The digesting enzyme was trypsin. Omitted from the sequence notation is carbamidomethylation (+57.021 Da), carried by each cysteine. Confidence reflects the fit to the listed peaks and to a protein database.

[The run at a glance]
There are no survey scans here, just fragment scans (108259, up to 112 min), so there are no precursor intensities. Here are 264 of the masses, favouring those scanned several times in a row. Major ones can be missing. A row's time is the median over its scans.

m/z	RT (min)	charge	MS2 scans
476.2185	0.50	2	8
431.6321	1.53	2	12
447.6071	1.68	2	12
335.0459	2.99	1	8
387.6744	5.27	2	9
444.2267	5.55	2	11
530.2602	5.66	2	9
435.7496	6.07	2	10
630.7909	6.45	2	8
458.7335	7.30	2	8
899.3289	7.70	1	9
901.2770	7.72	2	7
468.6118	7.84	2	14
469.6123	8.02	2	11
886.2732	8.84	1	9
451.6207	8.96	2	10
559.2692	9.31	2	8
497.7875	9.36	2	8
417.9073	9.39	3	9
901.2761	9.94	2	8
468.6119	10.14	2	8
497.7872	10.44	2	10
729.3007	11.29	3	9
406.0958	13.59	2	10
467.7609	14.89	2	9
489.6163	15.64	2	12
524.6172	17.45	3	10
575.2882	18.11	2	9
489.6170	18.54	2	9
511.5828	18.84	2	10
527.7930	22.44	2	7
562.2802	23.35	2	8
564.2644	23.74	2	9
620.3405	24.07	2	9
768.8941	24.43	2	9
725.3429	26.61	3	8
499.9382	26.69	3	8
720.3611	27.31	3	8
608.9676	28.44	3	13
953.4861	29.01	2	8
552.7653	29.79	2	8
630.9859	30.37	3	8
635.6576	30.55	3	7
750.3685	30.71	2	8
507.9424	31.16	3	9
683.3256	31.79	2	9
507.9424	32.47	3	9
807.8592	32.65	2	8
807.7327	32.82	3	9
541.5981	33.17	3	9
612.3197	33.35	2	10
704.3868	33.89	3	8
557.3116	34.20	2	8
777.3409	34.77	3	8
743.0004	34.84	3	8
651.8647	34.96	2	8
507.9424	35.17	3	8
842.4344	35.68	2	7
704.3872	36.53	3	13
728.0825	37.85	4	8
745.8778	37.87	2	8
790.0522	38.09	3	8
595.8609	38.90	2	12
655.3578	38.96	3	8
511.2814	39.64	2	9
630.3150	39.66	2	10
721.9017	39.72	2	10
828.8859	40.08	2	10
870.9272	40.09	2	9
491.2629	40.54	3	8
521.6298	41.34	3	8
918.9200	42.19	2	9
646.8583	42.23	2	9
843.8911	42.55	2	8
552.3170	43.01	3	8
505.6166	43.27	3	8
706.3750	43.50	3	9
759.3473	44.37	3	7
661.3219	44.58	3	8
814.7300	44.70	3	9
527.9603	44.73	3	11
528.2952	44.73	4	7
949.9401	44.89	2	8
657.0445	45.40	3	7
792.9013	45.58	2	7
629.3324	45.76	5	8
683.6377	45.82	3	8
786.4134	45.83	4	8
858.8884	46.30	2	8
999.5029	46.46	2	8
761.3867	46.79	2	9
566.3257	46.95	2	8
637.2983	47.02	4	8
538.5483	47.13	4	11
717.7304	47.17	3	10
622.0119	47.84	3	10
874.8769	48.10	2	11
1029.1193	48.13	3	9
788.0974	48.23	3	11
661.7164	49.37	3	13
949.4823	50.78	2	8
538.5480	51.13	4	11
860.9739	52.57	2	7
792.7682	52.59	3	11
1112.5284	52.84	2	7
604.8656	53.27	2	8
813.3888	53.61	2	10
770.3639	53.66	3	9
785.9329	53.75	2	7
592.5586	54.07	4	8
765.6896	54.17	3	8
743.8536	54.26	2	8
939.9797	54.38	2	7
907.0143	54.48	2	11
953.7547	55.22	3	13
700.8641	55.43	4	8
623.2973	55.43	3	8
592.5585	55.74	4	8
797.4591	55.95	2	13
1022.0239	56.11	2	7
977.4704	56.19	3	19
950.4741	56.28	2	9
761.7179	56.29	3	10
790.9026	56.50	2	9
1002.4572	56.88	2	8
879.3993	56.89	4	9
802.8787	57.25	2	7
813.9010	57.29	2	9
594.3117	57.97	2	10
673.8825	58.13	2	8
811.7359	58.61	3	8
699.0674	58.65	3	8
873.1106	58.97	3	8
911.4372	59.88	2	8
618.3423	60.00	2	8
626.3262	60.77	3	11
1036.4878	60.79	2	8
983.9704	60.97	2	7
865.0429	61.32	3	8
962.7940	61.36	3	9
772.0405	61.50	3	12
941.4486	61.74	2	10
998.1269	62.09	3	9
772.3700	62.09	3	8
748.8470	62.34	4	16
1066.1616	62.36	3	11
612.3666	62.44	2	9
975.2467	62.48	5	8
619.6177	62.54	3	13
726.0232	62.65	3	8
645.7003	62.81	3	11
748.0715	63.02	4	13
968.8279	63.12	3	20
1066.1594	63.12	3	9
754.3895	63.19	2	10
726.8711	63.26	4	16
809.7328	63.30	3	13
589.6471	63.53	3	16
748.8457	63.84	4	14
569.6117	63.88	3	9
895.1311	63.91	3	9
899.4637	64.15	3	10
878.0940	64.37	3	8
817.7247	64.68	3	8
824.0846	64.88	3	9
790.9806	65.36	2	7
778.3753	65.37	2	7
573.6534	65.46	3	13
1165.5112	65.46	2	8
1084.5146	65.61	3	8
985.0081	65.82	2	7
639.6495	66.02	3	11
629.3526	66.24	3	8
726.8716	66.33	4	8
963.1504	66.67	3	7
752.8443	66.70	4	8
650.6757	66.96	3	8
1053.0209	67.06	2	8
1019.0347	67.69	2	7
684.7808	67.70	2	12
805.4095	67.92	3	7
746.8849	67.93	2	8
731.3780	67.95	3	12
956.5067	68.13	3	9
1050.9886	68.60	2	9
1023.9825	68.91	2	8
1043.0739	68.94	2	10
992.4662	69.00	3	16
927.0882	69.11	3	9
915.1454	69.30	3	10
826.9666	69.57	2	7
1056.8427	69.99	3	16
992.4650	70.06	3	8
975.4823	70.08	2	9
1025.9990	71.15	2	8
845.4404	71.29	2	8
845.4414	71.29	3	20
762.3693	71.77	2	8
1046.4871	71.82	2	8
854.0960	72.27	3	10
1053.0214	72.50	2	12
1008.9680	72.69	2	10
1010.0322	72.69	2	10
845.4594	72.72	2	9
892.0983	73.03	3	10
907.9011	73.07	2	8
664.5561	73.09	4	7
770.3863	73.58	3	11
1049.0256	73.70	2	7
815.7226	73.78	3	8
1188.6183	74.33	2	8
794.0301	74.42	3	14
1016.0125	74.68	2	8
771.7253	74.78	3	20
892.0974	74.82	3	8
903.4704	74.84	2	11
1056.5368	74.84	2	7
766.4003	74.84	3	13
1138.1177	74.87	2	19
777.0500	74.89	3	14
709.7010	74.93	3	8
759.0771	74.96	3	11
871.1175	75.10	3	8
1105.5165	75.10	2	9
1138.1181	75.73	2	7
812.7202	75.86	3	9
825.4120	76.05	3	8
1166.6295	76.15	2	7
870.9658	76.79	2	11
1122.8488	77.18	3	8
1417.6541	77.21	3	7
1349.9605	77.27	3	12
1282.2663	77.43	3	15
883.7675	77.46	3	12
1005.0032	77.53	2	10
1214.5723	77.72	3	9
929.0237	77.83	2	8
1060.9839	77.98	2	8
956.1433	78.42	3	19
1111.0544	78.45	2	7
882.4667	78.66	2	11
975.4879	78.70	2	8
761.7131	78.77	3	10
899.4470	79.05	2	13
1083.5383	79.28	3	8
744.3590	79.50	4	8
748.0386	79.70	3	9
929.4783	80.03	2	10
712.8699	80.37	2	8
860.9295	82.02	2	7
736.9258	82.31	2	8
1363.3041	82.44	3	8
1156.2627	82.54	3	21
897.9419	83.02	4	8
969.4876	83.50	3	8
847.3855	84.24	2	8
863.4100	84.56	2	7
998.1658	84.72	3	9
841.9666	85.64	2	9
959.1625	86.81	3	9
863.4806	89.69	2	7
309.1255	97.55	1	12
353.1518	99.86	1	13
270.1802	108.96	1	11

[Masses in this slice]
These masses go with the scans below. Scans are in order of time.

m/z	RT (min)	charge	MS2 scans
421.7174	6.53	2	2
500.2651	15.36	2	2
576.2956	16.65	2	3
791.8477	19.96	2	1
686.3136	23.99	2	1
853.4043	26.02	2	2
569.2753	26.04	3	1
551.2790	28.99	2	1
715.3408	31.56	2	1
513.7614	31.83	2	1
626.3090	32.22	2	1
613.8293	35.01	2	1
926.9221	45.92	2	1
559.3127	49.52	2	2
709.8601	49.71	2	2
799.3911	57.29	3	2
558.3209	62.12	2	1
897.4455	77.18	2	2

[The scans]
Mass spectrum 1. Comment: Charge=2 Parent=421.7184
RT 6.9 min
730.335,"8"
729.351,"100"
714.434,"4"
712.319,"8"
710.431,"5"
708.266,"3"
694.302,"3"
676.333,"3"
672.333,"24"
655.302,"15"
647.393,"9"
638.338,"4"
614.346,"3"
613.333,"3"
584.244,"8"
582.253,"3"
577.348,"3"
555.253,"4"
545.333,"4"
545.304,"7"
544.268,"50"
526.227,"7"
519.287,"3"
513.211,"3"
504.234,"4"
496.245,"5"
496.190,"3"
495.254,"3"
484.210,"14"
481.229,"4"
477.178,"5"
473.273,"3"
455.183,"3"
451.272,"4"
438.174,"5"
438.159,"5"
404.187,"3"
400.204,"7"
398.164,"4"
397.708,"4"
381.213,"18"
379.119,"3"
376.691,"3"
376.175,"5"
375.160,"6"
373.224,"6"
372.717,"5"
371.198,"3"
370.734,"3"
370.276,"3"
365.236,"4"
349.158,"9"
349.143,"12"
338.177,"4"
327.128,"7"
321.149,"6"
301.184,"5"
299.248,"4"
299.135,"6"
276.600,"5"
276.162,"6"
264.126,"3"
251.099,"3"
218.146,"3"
Top candidate: LGQYYAK [90%]
Marked peaks: y2 = 218.146 | y3 = 381.213 | y4 = 544.268 | y5 = 672.333 | y6 = 729.351 | y4-NH3²⁺ = 264.126 | y5-NH3 = 655.302 | y6-NH3 = 712.319 | int QYYA = 526.227

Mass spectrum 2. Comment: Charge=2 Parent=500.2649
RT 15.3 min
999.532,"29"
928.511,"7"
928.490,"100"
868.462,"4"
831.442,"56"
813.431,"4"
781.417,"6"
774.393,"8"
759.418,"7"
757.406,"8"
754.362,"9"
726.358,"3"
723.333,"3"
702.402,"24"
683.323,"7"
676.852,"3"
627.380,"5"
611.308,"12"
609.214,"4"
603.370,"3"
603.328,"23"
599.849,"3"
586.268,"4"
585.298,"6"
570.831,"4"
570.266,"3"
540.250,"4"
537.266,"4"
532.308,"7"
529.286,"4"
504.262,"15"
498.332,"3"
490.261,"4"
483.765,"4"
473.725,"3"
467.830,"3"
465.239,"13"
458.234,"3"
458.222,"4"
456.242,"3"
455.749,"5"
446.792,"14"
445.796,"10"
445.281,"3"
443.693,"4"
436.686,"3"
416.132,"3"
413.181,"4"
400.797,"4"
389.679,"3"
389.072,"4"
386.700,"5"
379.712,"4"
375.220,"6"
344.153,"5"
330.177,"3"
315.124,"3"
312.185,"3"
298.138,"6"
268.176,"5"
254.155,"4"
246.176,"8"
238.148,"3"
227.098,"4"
Top candidate: APEVVEEVK [99%]
Marked peaks: y2 = 246.176 | y3 = 375.220 | y4 = 504.262 | y5 = 603.328 | y6 = 702.402 | y7 = 831.442 | y8 = 928.490 | b3 = 298.138 | b7 = 754.362 | y7-H2O = 813.431 | y8-H2O²⁺ = 455.749 | y8-NH3²⁺ = 456.242 | a7 = 726.358 | precursor = 999.532 | int PEVVEE = 683.323

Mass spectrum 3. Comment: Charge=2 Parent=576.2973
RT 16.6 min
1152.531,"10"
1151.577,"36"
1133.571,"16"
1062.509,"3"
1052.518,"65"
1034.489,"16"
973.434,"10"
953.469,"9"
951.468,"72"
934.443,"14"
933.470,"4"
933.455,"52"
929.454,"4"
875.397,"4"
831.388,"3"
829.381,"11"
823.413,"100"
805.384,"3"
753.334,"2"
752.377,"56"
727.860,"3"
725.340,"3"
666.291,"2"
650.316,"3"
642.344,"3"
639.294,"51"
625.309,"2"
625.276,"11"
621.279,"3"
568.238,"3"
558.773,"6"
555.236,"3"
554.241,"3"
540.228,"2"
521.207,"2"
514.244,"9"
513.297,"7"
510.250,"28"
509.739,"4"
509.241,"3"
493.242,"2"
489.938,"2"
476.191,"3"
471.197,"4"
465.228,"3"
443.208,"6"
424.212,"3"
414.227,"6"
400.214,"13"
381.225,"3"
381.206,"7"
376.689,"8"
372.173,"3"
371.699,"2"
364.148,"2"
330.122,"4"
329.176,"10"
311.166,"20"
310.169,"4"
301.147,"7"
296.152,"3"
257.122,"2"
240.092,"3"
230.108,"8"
Top candidate: VTQALEEAYK [99%]
Marked peaks: y2 = 310.169 | y3 = 381.206 | y4 = 510.250 | y5 = 639.294 | y6 = 752.377 | y6²⁺ = 376.689 | y7 = 823.413 | y8 = 951.468 | y9 = 1052.518 | b3 = 329.176 | b4 = 400.214 | b5 = 513.297 | b6 = 642.344 | y5-H2O = 621.279 | y8-H2O = 933.470 | y8-NH3 = 934.443 | y9-H2O = 1034.489 | b3-H2O = 311.166 | b6-NH3 = 625.309 | precursor = 1151.577 | int TQA = 301.147 | int EAY = 364.148 | int LEE = 372.173 | int TQAL = 414.227 | int ALEE = 443.208

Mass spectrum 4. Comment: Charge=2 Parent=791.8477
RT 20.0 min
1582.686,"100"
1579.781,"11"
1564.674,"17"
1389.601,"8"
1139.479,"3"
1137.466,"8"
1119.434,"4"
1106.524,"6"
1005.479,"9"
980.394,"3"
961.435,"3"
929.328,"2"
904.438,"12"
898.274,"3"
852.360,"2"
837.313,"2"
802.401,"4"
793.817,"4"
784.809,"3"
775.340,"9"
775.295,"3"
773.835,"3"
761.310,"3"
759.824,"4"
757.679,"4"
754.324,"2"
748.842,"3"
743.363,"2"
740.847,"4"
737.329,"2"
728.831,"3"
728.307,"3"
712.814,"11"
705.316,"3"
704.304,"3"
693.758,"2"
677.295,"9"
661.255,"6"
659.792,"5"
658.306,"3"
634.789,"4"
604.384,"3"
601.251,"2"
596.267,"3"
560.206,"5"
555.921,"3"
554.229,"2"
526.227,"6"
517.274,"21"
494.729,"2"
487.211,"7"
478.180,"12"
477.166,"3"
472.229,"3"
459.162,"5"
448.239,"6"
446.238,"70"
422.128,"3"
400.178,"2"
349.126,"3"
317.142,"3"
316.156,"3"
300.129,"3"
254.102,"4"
Top candidate: SAASCTTNCLAPMAK [99%]
Marked peaks: y4 = 446.238 | y5 = 517.274 | y8 = 904.438 | y9 = 1005.479 | y10 = 1106.524 | y12²⁺ = 677.295 | y13²⁺ = 712.814 | b4 = 317.142 | b5 = 477.166 | b11 = 1137.466 | y9-NH3²⁺ = 494.729 | y13-NH3²⁺ = 704.304 | b5-H2O = 459.162 | b6-H2O = 560.206 | b7-H2O = 661.255 | b8-H2O = 775.295 | b11-H2O = 1119.434 | precursor = 1582.686

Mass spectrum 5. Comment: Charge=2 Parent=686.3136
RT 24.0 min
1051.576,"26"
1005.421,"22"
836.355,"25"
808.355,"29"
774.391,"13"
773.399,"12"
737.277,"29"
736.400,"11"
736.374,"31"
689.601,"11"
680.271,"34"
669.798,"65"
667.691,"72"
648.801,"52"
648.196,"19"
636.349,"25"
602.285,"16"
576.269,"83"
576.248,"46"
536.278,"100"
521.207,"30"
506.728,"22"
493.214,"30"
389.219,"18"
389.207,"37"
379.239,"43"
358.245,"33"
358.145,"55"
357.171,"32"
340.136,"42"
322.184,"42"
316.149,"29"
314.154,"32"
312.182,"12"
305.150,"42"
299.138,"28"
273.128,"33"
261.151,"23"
Top candidate: GYHYDTVFGAGGK [99%]
Marked peaks: y3 = 261.151 | y5 = 389.207 | y6 = 536.278 | y11²⁺ = 576.269 | b3 = 358.145 | b4 = 521.207 | b6 = 737.277 | b7 = 836.355 | y12-H2O²⁺ = 648.801 | b3-H2O = 340.136 | a4 = 493.214 | a7 = 808.355

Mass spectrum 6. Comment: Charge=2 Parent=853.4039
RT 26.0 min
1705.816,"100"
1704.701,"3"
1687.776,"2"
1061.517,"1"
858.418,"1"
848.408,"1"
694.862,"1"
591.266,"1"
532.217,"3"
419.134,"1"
Top candidate: SDDTLLNVEKGTEER [90%]
Marked peaks: y5 = 591.266 | y7 = 848.408 | y9 = 1061.517 | y12²⁺ = 694.862 | b4 = 419.134 | b5 = 532.217 | b8 = 858.418

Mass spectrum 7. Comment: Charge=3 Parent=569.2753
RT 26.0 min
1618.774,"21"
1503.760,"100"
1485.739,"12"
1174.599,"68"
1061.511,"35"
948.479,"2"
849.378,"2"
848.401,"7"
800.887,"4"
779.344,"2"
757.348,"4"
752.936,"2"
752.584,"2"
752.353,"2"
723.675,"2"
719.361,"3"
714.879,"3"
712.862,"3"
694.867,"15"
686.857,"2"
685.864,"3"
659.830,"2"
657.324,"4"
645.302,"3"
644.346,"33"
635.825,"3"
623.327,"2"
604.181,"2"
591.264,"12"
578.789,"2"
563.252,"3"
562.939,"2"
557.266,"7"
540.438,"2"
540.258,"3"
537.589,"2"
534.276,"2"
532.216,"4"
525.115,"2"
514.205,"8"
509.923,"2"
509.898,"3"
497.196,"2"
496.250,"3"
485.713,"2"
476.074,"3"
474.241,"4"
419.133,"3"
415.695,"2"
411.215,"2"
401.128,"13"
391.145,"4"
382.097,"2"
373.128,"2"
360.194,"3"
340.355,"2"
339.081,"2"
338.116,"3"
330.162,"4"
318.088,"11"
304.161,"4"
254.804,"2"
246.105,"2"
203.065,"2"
The same neutral mass as scan 6, at another charge and at about the same time. The peaks in common include scan 6's b4, b5, y5, y7, y9 and y12²⁺.
Top candidate: SDDTLLNVEKGTEER [99%]
Marked peaks: y2 = 304.161 | y5 = 591.264 | y6 = 719.361 | y6²⁺ = 360.194 | y7 = 848.401 | y8²⁺ = 474.241 | y9 = 1061.511 | y10 = 1174.599 | y11²⁺ = 644.346 | y12²⁺ = 694.867 | y13 = 1503.760 | y14 = 1618.774 | b2 = 203.065 | b3 = 318.088 | b4 = 419.133 | b5 = 532.216 | b6 = 645.302 | y7-H2O²⁺ = 415.695 | y10-H2O²⁺ = 578.789 | y11-NH3²⁺ = 635.825 | y12-H2O²⁺ = 685.864 | y13-H2O = 1485.739 | y14-H2O²⁺ = 800.887 | b4-H2O = 401.128 | b5-H2O = 514.205 | b14-H2O²⁺ = 757.348 | a4 = 391.145 | int DTL = 330.162

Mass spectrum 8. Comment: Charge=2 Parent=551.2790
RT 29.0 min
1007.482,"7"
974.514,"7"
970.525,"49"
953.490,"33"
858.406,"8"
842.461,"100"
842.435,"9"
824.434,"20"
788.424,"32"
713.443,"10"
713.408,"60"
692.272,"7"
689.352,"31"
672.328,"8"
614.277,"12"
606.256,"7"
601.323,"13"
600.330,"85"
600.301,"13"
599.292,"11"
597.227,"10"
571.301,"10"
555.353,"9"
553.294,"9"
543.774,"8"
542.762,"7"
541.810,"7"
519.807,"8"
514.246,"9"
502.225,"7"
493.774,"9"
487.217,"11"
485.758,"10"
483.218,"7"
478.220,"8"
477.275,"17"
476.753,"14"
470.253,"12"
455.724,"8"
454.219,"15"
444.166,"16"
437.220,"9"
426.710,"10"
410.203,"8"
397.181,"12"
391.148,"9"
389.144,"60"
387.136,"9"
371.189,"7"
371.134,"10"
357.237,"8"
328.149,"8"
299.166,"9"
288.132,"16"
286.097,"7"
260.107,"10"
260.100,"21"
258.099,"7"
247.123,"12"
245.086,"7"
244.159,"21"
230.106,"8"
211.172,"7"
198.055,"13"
Top candidate: MQELGADIPK [80%]; MQELGADLPK [15%]
The sequence fits with Ile and with Leu.
Marked peaks, assuming the first: y2 = 244.159 | y6 = 600.330 | y7 = 713.408 | y8 = 842.461 | y9 = 970.525 | y9²⁺ = 485.758 | b2 = 260.107 | b3 = 389.144 | b4 = 502.225 | b8 = 858.406 | y8-H2O = 824.434 | y9-NH3 = 953.490 | y9-H2O²⁺ = 476.753 | b3-H2O = 371.134 | precursor-NH3²⁺ = 542.762 | int QEL = 371.189

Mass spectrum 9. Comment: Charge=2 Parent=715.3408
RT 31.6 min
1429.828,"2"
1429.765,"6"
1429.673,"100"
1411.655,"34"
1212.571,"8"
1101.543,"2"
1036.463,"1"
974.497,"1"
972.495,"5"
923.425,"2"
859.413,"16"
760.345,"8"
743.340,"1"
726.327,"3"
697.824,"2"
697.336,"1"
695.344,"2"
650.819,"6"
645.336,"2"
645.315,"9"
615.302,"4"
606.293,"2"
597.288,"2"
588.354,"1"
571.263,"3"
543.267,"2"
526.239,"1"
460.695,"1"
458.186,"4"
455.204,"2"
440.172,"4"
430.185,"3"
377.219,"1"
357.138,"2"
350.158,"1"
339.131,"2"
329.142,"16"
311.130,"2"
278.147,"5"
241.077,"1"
Top candidate: EAQELVDHMVMK [99%]
Marked peaks: y3 = 377.219 | y5 = 645.315 | y6 = 760.345 | y7 = 859.413 | y8 = 972.495 | y9 = 1101.543 | y10²⁺ = 615.302 | y11²⁺ = 650.819 | b3 = 329.142 | b4 = 458.186 | b5 = 571.263 | y10-NH3 = 1212.571 | y10-H2O²⁺ = 606.293 | b3-H2O = 311.130 | b4-H2O = 440.172 | precursor = 1429.673

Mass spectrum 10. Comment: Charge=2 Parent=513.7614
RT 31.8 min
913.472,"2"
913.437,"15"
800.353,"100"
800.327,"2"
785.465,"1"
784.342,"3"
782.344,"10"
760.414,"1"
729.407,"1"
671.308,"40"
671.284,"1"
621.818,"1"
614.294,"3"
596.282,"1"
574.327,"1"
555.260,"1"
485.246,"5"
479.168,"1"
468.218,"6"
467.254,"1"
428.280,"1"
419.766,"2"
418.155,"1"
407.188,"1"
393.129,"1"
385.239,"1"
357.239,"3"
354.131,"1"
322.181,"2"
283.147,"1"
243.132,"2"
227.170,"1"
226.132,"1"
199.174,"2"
Top candidate: LIEGEYFR [99%]
Marked peaks: y2 = 322.181 | y3 = 485.246 | y4 = 614.294 | y5 = 671.308 | y6 = 800.353 | y7 = 913.437 | b2 = 227.170 | y3-NH3 = 468.218 | y4-H2O = 596.282 | y6-H2O = 782.344 | int IE = 243.132

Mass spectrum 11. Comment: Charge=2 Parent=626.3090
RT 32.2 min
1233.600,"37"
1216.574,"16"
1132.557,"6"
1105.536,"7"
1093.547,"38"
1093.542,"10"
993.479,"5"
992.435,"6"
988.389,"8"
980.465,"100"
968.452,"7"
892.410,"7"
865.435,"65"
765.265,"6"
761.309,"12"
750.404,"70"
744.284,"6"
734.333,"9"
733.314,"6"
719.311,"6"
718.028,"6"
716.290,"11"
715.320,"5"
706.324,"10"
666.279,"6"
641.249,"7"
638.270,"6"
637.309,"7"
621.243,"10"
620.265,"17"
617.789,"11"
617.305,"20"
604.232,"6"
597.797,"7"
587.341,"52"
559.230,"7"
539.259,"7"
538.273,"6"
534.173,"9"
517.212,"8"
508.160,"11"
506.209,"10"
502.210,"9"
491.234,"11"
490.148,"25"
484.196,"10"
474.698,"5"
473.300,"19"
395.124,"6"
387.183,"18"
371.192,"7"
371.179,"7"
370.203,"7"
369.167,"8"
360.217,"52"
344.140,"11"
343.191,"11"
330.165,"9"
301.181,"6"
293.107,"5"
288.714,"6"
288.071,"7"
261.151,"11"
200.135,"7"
Top candidate: not identified

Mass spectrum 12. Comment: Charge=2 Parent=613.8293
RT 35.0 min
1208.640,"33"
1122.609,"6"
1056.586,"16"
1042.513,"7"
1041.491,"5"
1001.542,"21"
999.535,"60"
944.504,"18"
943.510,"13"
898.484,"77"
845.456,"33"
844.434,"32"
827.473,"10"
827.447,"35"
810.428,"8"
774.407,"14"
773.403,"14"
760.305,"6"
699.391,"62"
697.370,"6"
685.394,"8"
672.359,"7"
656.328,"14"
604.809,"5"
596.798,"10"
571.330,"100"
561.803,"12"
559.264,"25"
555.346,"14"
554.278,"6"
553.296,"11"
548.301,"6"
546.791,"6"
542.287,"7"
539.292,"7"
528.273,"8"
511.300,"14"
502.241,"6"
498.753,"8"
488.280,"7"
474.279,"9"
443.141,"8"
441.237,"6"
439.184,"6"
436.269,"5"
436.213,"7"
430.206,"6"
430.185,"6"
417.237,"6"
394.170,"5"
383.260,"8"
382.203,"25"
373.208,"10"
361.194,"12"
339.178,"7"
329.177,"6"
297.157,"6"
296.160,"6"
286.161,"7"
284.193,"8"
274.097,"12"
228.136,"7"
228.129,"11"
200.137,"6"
Top candidate: NLTAQQPLWR [99%]
Marked peaks: y2 = 361.194 | y3 = 474.279 | y4 = 571.330 | y5 = 699.391 | y6 = 827.447 | y7 = 898.484 | y8 = 999.535 | b2 = 228.136 | b3 = 329.177 | b5 = 528.273 | b6 = 656.328 | y6-NH3 = 810.428 | y7-NH3²⁺ = 441.237 | y9-NH3²⁺ = 548.301 | b4-H2O = 382.203 | a2 = 200.137
Probably mixed in: AVIVATLGEPEK (2+), giving b3 = 284.193 | y3 = 373.208 | b4 = 383.260 | b6 = 555.346 | y7 = 773.403 | y8 = 844.434 | y10 = 1056.586

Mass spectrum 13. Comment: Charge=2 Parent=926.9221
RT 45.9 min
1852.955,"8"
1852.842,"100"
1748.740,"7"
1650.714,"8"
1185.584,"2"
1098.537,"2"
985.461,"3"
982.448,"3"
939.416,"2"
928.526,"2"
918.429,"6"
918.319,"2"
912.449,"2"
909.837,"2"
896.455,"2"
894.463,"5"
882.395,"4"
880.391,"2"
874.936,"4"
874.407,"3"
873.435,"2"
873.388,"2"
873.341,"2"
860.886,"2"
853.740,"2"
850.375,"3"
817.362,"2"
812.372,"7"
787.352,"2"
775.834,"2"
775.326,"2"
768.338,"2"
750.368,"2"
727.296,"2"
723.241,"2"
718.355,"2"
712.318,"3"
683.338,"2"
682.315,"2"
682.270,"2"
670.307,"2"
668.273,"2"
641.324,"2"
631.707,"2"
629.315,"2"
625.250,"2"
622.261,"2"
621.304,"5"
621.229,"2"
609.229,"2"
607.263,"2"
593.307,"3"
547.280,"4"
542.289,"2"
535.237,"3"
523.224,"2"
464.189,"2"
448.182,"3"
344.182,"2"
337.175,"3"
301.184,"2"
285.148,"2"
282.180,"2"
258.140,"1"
Top candidate: TGAMSYGSISQEAHETLA [90%]
Marked peaks: y6 = 641.324 | y9 = 985.461 | y10 = 1098.537 | y11 = 1185.584 | y15²⁺ = 812.372 | b5 = 448.182 | b7 = 668.273 | b15²⁺ = 775.326 | b16 = 1650.714 | b17²⁺ = 882.395 | b9-H2O = 850.375 | b17-H2O²⁺ = 873.388 | precursor = 1852.842 | b15²⁺ isotope = 775.834

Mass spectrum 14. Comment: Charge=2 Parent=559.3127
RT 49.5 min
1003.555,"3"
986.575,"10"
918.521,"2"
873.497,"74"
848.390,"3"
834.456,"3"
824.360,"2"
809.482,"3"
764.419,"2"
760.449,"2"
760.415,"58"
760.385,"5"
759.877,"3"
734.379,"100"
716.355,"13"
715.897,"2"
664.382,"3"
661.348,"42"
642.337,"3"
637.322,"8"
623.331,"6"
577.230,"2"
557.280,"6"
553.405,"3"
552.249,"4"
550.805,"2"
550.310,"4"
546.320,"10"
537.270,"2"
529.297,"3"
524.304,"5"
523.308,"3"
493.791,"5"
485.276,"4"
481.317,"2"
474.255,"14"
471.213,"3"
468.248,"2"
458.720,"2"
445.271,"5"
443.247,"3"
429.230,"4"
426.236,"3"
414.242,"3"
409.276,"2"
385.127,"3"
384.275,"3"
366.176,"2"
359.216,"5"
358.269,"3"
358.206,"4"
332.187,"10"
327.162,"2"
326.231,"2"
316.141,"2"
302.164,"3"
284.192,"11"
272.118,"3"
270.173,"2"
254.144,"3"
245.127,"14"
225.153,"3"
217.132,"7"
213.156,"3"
Top candidate: MLLVDTIQGK [99%]
Marked peaks: y3 = 332.187 | y4 = 445.271 | y5 = 546.320 | y6 = 661.348 | y7 = 760.415 | y8 = 873.497 | y9 = 986.575 | y9²⁺ = 493.791 | b2 = 245.127 | b3 = 358.206 | y5-NH3 = 529.297 | y9-NH3²⁺ = 485.276 | a2 = 217.132 | precursor-H2O²⁺ = 550.310 | precursor-NH3²⁺ = 550.805 | int LV = 213.156 | int LVDT = 429.230

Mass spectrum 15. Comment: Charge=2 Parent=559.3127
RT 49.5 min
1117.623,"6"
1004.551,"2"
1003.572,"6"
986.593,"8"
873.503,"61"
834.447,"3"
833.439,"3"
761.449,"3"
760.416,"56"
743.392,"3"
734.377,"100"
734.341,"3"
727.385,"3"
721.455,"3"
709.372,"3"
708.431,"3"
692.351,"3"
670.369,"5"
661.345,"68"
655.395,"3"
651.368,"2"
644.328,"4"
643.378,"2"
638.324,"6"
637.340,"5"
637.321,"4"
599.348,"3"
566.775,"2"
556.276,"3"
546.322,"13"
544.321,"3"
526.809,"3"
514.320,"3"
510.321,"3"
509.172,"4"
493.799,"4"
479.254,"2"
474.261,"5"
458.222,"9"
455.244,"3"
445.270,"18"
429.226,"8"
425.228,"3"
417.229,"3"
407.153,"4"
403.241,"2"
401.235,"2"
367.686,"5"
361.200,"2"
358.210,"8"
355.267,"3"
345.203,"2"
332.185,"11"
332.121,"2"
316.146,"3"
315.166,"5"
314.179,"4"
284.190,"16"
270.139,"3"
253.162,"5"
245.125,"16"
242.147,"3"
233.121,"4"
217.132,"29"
The same precursor as scan 14 and at about the same time. The peaks in common include scan 14's b3, y4, y5, y6, y7, y8, y9 and y9²⁺.
Top candidate: MLLVDTIQGK [99%]
Marked peaks: y4 = 445.270 | y5 = 546.322 | y6 = 661.345 | y7 = 760.416 | y8 = 873.503 | y9 = 986.593 | y9²⁺ = 493.799 | b3 = 358.210 | y3-H2O = 314.179 | y3-NH3 = 315.166 | y6-NH3 = 644.328 | y7-NH3 = 743.392 | precursor = 1117.623 | int IQ = 242.147 | int VDT = 316.146 | int DTIQ = 458.222

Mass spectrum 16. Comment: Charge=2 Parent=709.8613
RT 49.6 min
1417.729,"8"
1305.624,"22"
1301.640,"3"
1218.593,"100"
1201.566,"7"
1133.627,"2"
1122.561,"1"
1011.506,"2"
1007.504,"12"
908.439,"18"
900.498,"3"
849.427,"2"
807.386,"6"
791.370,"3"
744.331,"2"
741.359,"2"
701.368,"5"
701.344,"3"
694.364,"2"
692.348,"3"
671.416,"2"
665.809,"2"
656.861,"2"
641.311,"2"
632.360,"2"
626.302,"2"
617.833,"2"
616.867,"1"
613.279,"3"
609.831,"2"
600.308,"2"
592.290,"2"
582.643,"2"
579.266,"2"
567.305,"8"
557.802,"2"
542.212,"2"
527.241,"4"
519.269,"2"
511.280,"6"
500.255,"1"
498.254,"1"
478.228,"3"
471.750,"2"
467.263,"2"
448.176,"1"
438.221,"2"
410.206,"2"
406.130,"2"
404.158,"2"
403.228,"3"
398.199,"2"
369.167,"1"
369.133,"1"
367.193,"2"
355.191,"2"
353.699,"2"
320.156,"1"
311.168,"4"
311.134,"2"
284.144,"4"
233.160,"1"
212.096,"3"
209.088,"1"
Top candidate: LSPNVTDITEMAK [99%]
Marked peaks: y4 = 478.228 | y7 = 807.386 | y8 = 908.439 | y9 = 1007.504 | y11 = 1218.593 | y12 = 1305.624 | b5 = 511.280 | b11 = 1201.566 | precursor-NH3²⁺ = 701.344 | int PNV = 311.168 | int SPNV = 398.199 | int PNVTD = 527.241

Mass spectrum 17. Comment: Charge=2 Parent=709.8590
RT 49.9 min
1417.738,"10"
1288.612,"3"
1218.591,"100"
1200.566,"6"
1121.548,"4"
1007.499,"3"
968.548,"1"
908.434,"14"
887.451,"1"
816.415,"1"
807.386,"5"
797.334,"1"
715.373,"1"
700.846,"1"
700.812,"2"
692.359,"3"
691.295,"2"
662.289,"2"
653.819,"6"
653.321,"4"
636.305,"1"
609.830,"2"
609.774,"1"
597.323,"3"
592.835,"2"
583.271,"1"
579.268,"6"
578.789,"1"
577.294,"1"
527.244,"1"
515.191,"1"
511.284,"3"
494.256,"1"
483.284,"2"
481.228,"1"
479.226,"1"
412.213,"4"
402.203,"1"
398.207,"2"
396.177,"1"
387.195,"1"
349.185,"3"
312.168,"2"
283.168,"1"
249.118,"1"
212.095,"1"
Same precursor as scan 16 and at about the same time. Recurring here: that scan's b5, y7, y8, y9 and y11.
Top candidate: LSPNVTDITEMAK [99%]
Marked peaks: y3 = 349.185 | y5 = 579.268 | y6 = 692.359 | y7 = 807.386 | y8 = 908.434 | y9 = 1007.499 | y10 = 1121.548 | y11 = 1218.591 | y12²⁺ = 653.321 | b4 = 412.213 | b5 = 511.284 | y12-NH3 = 1288.612 | b5-NH3 = 494.256 | precursor-H2O²⁺ = 700.846 | int PNVTD = 527.244 | y12²⁺ isotope = 653.819

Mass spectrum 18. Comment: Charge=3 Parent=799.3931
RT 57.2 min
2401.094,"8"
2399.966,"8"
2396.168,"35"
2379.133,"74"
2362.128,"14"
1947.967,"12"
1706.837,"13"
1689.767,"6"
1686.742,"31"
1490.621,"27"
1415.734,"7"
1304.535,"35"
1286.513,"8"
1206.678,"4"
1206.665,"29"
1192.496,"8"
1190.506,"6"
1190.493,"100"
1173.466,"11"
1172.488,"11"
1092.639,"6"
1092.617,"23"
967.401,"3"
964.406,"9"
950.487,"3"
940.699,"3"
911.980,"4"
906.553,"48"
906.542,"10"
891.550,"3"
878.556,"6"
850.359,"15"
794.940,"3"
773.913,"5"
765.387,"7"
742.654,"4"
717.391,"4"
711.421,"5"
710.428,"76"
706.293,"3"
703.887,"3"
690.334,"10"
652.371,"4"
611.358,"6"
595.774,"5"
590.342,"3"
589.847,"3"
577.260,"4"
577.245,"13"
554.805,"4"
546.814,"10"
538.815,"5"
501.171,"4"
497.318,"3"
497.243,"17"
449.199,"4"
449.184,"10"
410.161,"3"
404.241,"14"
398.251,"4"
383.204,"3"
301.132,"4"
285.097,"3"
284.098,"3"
Top candidate: RGIAVNVPVWNPENCIQCNR [99%]
Marked peaks: y3 = 449.199 | y4 = 577.245 | y5 = 690.334 | y6 = 850.359 | y7 = 964.406 | y9 = 1190.506 | y10 = 1304.535 | y11 = 1490.621 | y13 = 1686.742 | b4 = 398.251 | b5 = 497.318 | b6 = 611.358 | b7 = 710.428 | b8²⁺ = 404.241 | b9 = 906.553 | b10 = 1092.639 | b10²⁺ = 546.814 | b11 = 1206.678 | b12²⁺ = 652.371 | b14²⁺ = 773.913 | b15 = 1706.837 | b17 = 1947.967 | y9-H2O = 1172.488 | y9-NH3 = 1173.466 | y10-H2O = 1286.513 | b13-NH3 = 1415.734 | b14-NH3²⁺ = 765.387 | a9 = 878.556 | precursor = 2396.168 | int PVW = 383.204 | int PENC = 501.171

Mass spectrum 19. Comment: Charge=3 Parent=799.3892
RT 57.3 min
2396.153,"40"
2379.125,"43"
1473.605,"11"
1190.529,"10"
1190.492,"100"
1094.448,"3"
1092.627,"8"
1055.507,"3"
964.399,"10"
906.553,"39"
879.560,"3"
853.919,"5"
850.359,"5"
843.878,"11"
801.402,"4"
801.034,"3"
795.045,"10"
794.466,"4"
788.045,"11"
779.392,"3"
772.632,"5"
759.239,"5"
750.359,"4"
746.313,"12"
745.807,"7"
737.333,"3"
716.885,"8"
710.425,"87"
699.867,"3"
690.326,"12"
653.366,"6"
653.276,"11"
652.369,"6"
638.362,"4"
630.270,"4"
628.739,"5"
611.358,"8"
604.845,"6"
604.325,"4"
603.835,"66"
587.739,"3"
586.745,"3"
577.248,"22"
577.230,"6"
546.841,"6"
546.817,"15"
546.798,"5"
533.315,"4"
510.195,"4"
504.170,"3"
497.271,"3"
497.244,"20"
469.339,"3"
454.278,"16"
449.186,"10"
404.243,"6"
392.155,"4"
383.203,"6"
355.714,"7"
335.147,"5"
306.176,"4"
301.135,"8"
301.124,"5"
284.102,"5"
The same precursor as scan 18 and at about the same time. The peaks in common include that scan's b10, b10²⁺, b12²⁺, y4, y5, y6, y7 and y9.
Top candidate: RGIAVNVPVWNPENCIQCNR [99%]
Marked peaks: y3 = 449.186 | y4 = 577.248 | y5 = 690.326 | y6 = 850.359 | y7 = 964.399 | y9 = 1190.492 | y11²⁺ = 745.807 | y13²⁺ = 843.878 | b6 = 611.358 | b7 = 710.425 | b7²⁺ = 355.714 | b8²⁺ = 404.243 | b9 = 906.553 | b10 = 1092.627 | b10²⁺ = 546.817 | b11²⁺ = 603.835 | b12²⁺ = 652.369 | b13²⁺ = 716.885 | b15²⁺ = 853.919 | y9-H2O²⁺ = 586.745 | y11-NH3 = 1473.605 | precursor = 2396.153 | int PVW = 383.203 | int PVWN = 497.244

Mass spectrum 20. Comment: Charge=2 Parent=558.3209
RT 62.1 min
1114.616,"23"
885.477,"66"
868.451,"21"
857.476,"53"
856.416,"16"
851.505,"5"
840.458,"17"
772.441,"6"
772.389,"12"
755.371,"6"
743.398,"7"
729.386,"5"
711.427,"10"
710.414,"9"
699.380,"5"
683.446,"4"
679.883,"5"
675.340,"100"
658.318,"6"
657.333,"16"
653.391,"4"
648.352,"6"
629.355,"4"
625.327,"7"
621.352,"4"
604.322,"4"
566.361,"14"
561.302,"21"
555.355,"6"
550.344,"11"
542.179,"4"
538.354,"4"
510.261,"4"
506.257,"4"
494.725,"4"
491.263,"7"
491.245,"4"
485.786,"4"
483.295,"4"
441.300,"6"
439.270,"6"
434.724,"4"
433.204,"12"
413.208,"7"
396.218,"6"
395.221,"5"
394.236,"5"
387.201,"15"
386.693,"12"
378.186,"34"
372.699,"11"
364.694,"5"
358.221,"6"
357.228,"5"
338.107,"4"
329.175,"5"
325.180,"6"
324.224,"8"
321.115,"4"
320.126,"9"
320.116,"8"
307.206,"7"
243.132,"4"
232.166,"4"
Top candidate: FGDLKNPLLV [99%]
Marked peaks: y4 = 441.300 | y5 = 555.355 | y6 = 683.446 | b3 = 320.126 | b4 = 433.204 | b5 = 561.302 | b6 = 675.340 | b7 = 772.389 | b7²⁺ = 386.693 | b8 = 885.477 | b6-H2O = 657.333 | b6-NH3 = 658.318 | b6-H2O²⁺ = 329.175 | b7-NH3 = 755.371 | b7-NH3²⁺ = 378.186 | b8-NH3 = 868.451 | b8-NH3²⁺ = 434.724 | b9-NH3²⁺ = 491.263 | int PLL = 324.224

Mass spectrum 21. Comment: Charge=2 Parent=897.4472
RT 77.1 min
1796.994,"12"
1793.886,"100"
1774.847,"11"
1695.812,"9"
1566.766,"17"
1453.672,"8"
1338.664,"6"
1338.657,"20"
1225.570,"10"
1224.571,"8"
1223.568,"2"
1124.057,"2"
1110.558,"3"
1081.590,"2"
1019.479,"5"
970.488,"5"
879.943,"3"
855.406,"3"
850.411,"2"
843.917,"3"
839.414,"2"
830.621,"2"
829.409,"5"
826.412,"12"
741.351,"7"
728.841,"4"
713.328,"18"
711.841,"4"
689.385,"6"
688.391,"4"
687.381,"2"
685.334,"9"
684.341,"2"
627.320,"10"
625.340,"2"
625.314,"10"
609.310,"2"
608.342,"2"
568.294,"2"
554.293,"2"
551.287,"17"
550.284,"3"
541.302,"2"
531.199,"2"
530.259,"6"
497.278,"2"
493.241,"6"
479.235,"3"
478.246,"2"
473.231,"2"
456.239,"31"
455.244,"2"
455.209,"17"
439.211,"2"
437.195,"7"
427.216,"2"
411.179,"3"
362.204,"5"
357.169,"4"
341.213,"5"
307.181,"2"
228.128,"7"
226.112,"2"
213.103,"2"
Top candidate: VQIDPMGNILGYMGTGK [99%]
Marked peaks: y4 = 362.204 | y5 = 493.241 | y7 = 713.328 | y8 = 826.412 | y11 = 1110.558 | y13 = 1338.657 | y14 = 1453.672 | y15 = 1566.766 | b3 = 341.213 | b4 = 456.239 | b6 = 684.341 | b7 = 741.351 | b8 = 855.406 | b10 = 1081.590 | y12-H2O = 1223.568 | y12-NH3 = 1224.571 | y16-NH3²⁺ = 839.414 | b4-NH3 = 439.211 | precursor = 1793.886 | y12-NH3 isotope = 1225.570

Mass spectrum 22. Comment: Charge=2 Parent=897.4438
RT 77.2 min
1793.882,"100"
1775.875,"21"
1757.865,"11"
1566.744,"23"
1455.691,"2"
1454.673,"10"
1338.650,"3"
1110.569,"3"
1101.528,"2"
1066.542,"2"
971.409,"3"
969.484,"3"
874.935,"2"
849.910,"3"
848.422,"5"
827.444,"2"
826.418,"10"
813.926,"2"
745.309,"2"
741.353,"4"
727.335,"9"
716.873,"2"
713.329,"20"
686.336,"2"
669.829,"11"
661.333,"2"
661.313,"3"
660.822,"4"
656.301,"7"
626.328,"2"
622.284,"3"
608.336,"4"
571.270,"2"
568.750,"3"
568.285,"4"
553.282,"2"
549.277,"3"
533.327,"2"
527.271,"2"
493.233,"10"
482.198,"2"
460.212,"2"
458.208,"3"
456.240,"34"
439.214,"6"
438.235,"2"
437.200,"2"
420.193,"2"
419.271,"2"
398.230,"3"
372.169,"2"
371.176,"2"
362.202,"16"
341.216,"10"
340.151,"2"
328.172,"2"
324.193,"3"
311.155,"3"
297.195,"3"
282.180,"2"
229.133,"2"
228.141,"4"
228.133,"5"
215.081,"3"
The same precursor as scan 21 and at about the same time. The peaks in common include scan 21's b7, y4, y5, y7, y8, y11, y13 and y15.
Top candidate: VQIDPMGNILGYMGTGK [99%]
Marked peaks: y4 = 362.202 | y5 = 493.233 | y6 = 656.301 | y7 = 713.329 | y8 = 826.418 | y10²⁺ = 527.271 | y11 = 1110.569 | y13 = 1338.650 | y13²⁺ = 669.829 | y14²⁺ = 727.335 | y15 = 1566.744 | b2 = 228.133 | b3 = 341.216 | b4 = 456.240 | b7 = 741.353 | y13-H2O²⁺ = 660.822 | y13-NH3²⁺ = 661.313 | b3-NH3 = 324.193 | b4-H2O = 438.235 | b4-NH3 = 439.214 | precursor = 1793.882 | int PMGNIL = 626.328

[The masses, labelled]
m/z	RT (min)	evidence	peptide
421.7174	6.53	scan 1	LGQYYAK
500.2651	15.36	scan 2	APEVVEEVK
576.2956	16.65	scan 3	VTQALEEAYK
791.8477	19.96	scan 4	SAASCTTNCLAPMAK
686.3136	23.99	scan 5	GYHYDTVFGAGGK
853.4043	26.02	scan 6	SDDTLLNVEKGTEER
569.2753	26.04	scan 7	SDDTLLNVEKGTEER
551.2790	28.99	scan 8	MQELGADIPK (I or L uncertain)
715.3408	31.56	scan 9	EAQELVDHMVMK
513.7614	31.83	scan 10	LIEGEYFR
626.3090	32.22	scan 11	unassigned
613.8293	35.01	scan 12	NLTAQQPLWR
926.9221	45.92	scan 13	TGAMSYGSISQEAHETLA
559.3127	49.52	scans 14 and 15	MLLVDTIQGK
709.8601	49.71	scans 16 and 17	LSPNVTDITEMAK
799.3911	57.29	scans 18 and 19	RGIAVNVPVWNPENCIQCNR
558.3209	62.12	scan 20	FGDLKNPLLV
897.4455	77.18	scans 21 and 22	VQIDPMGNILGYMGTGK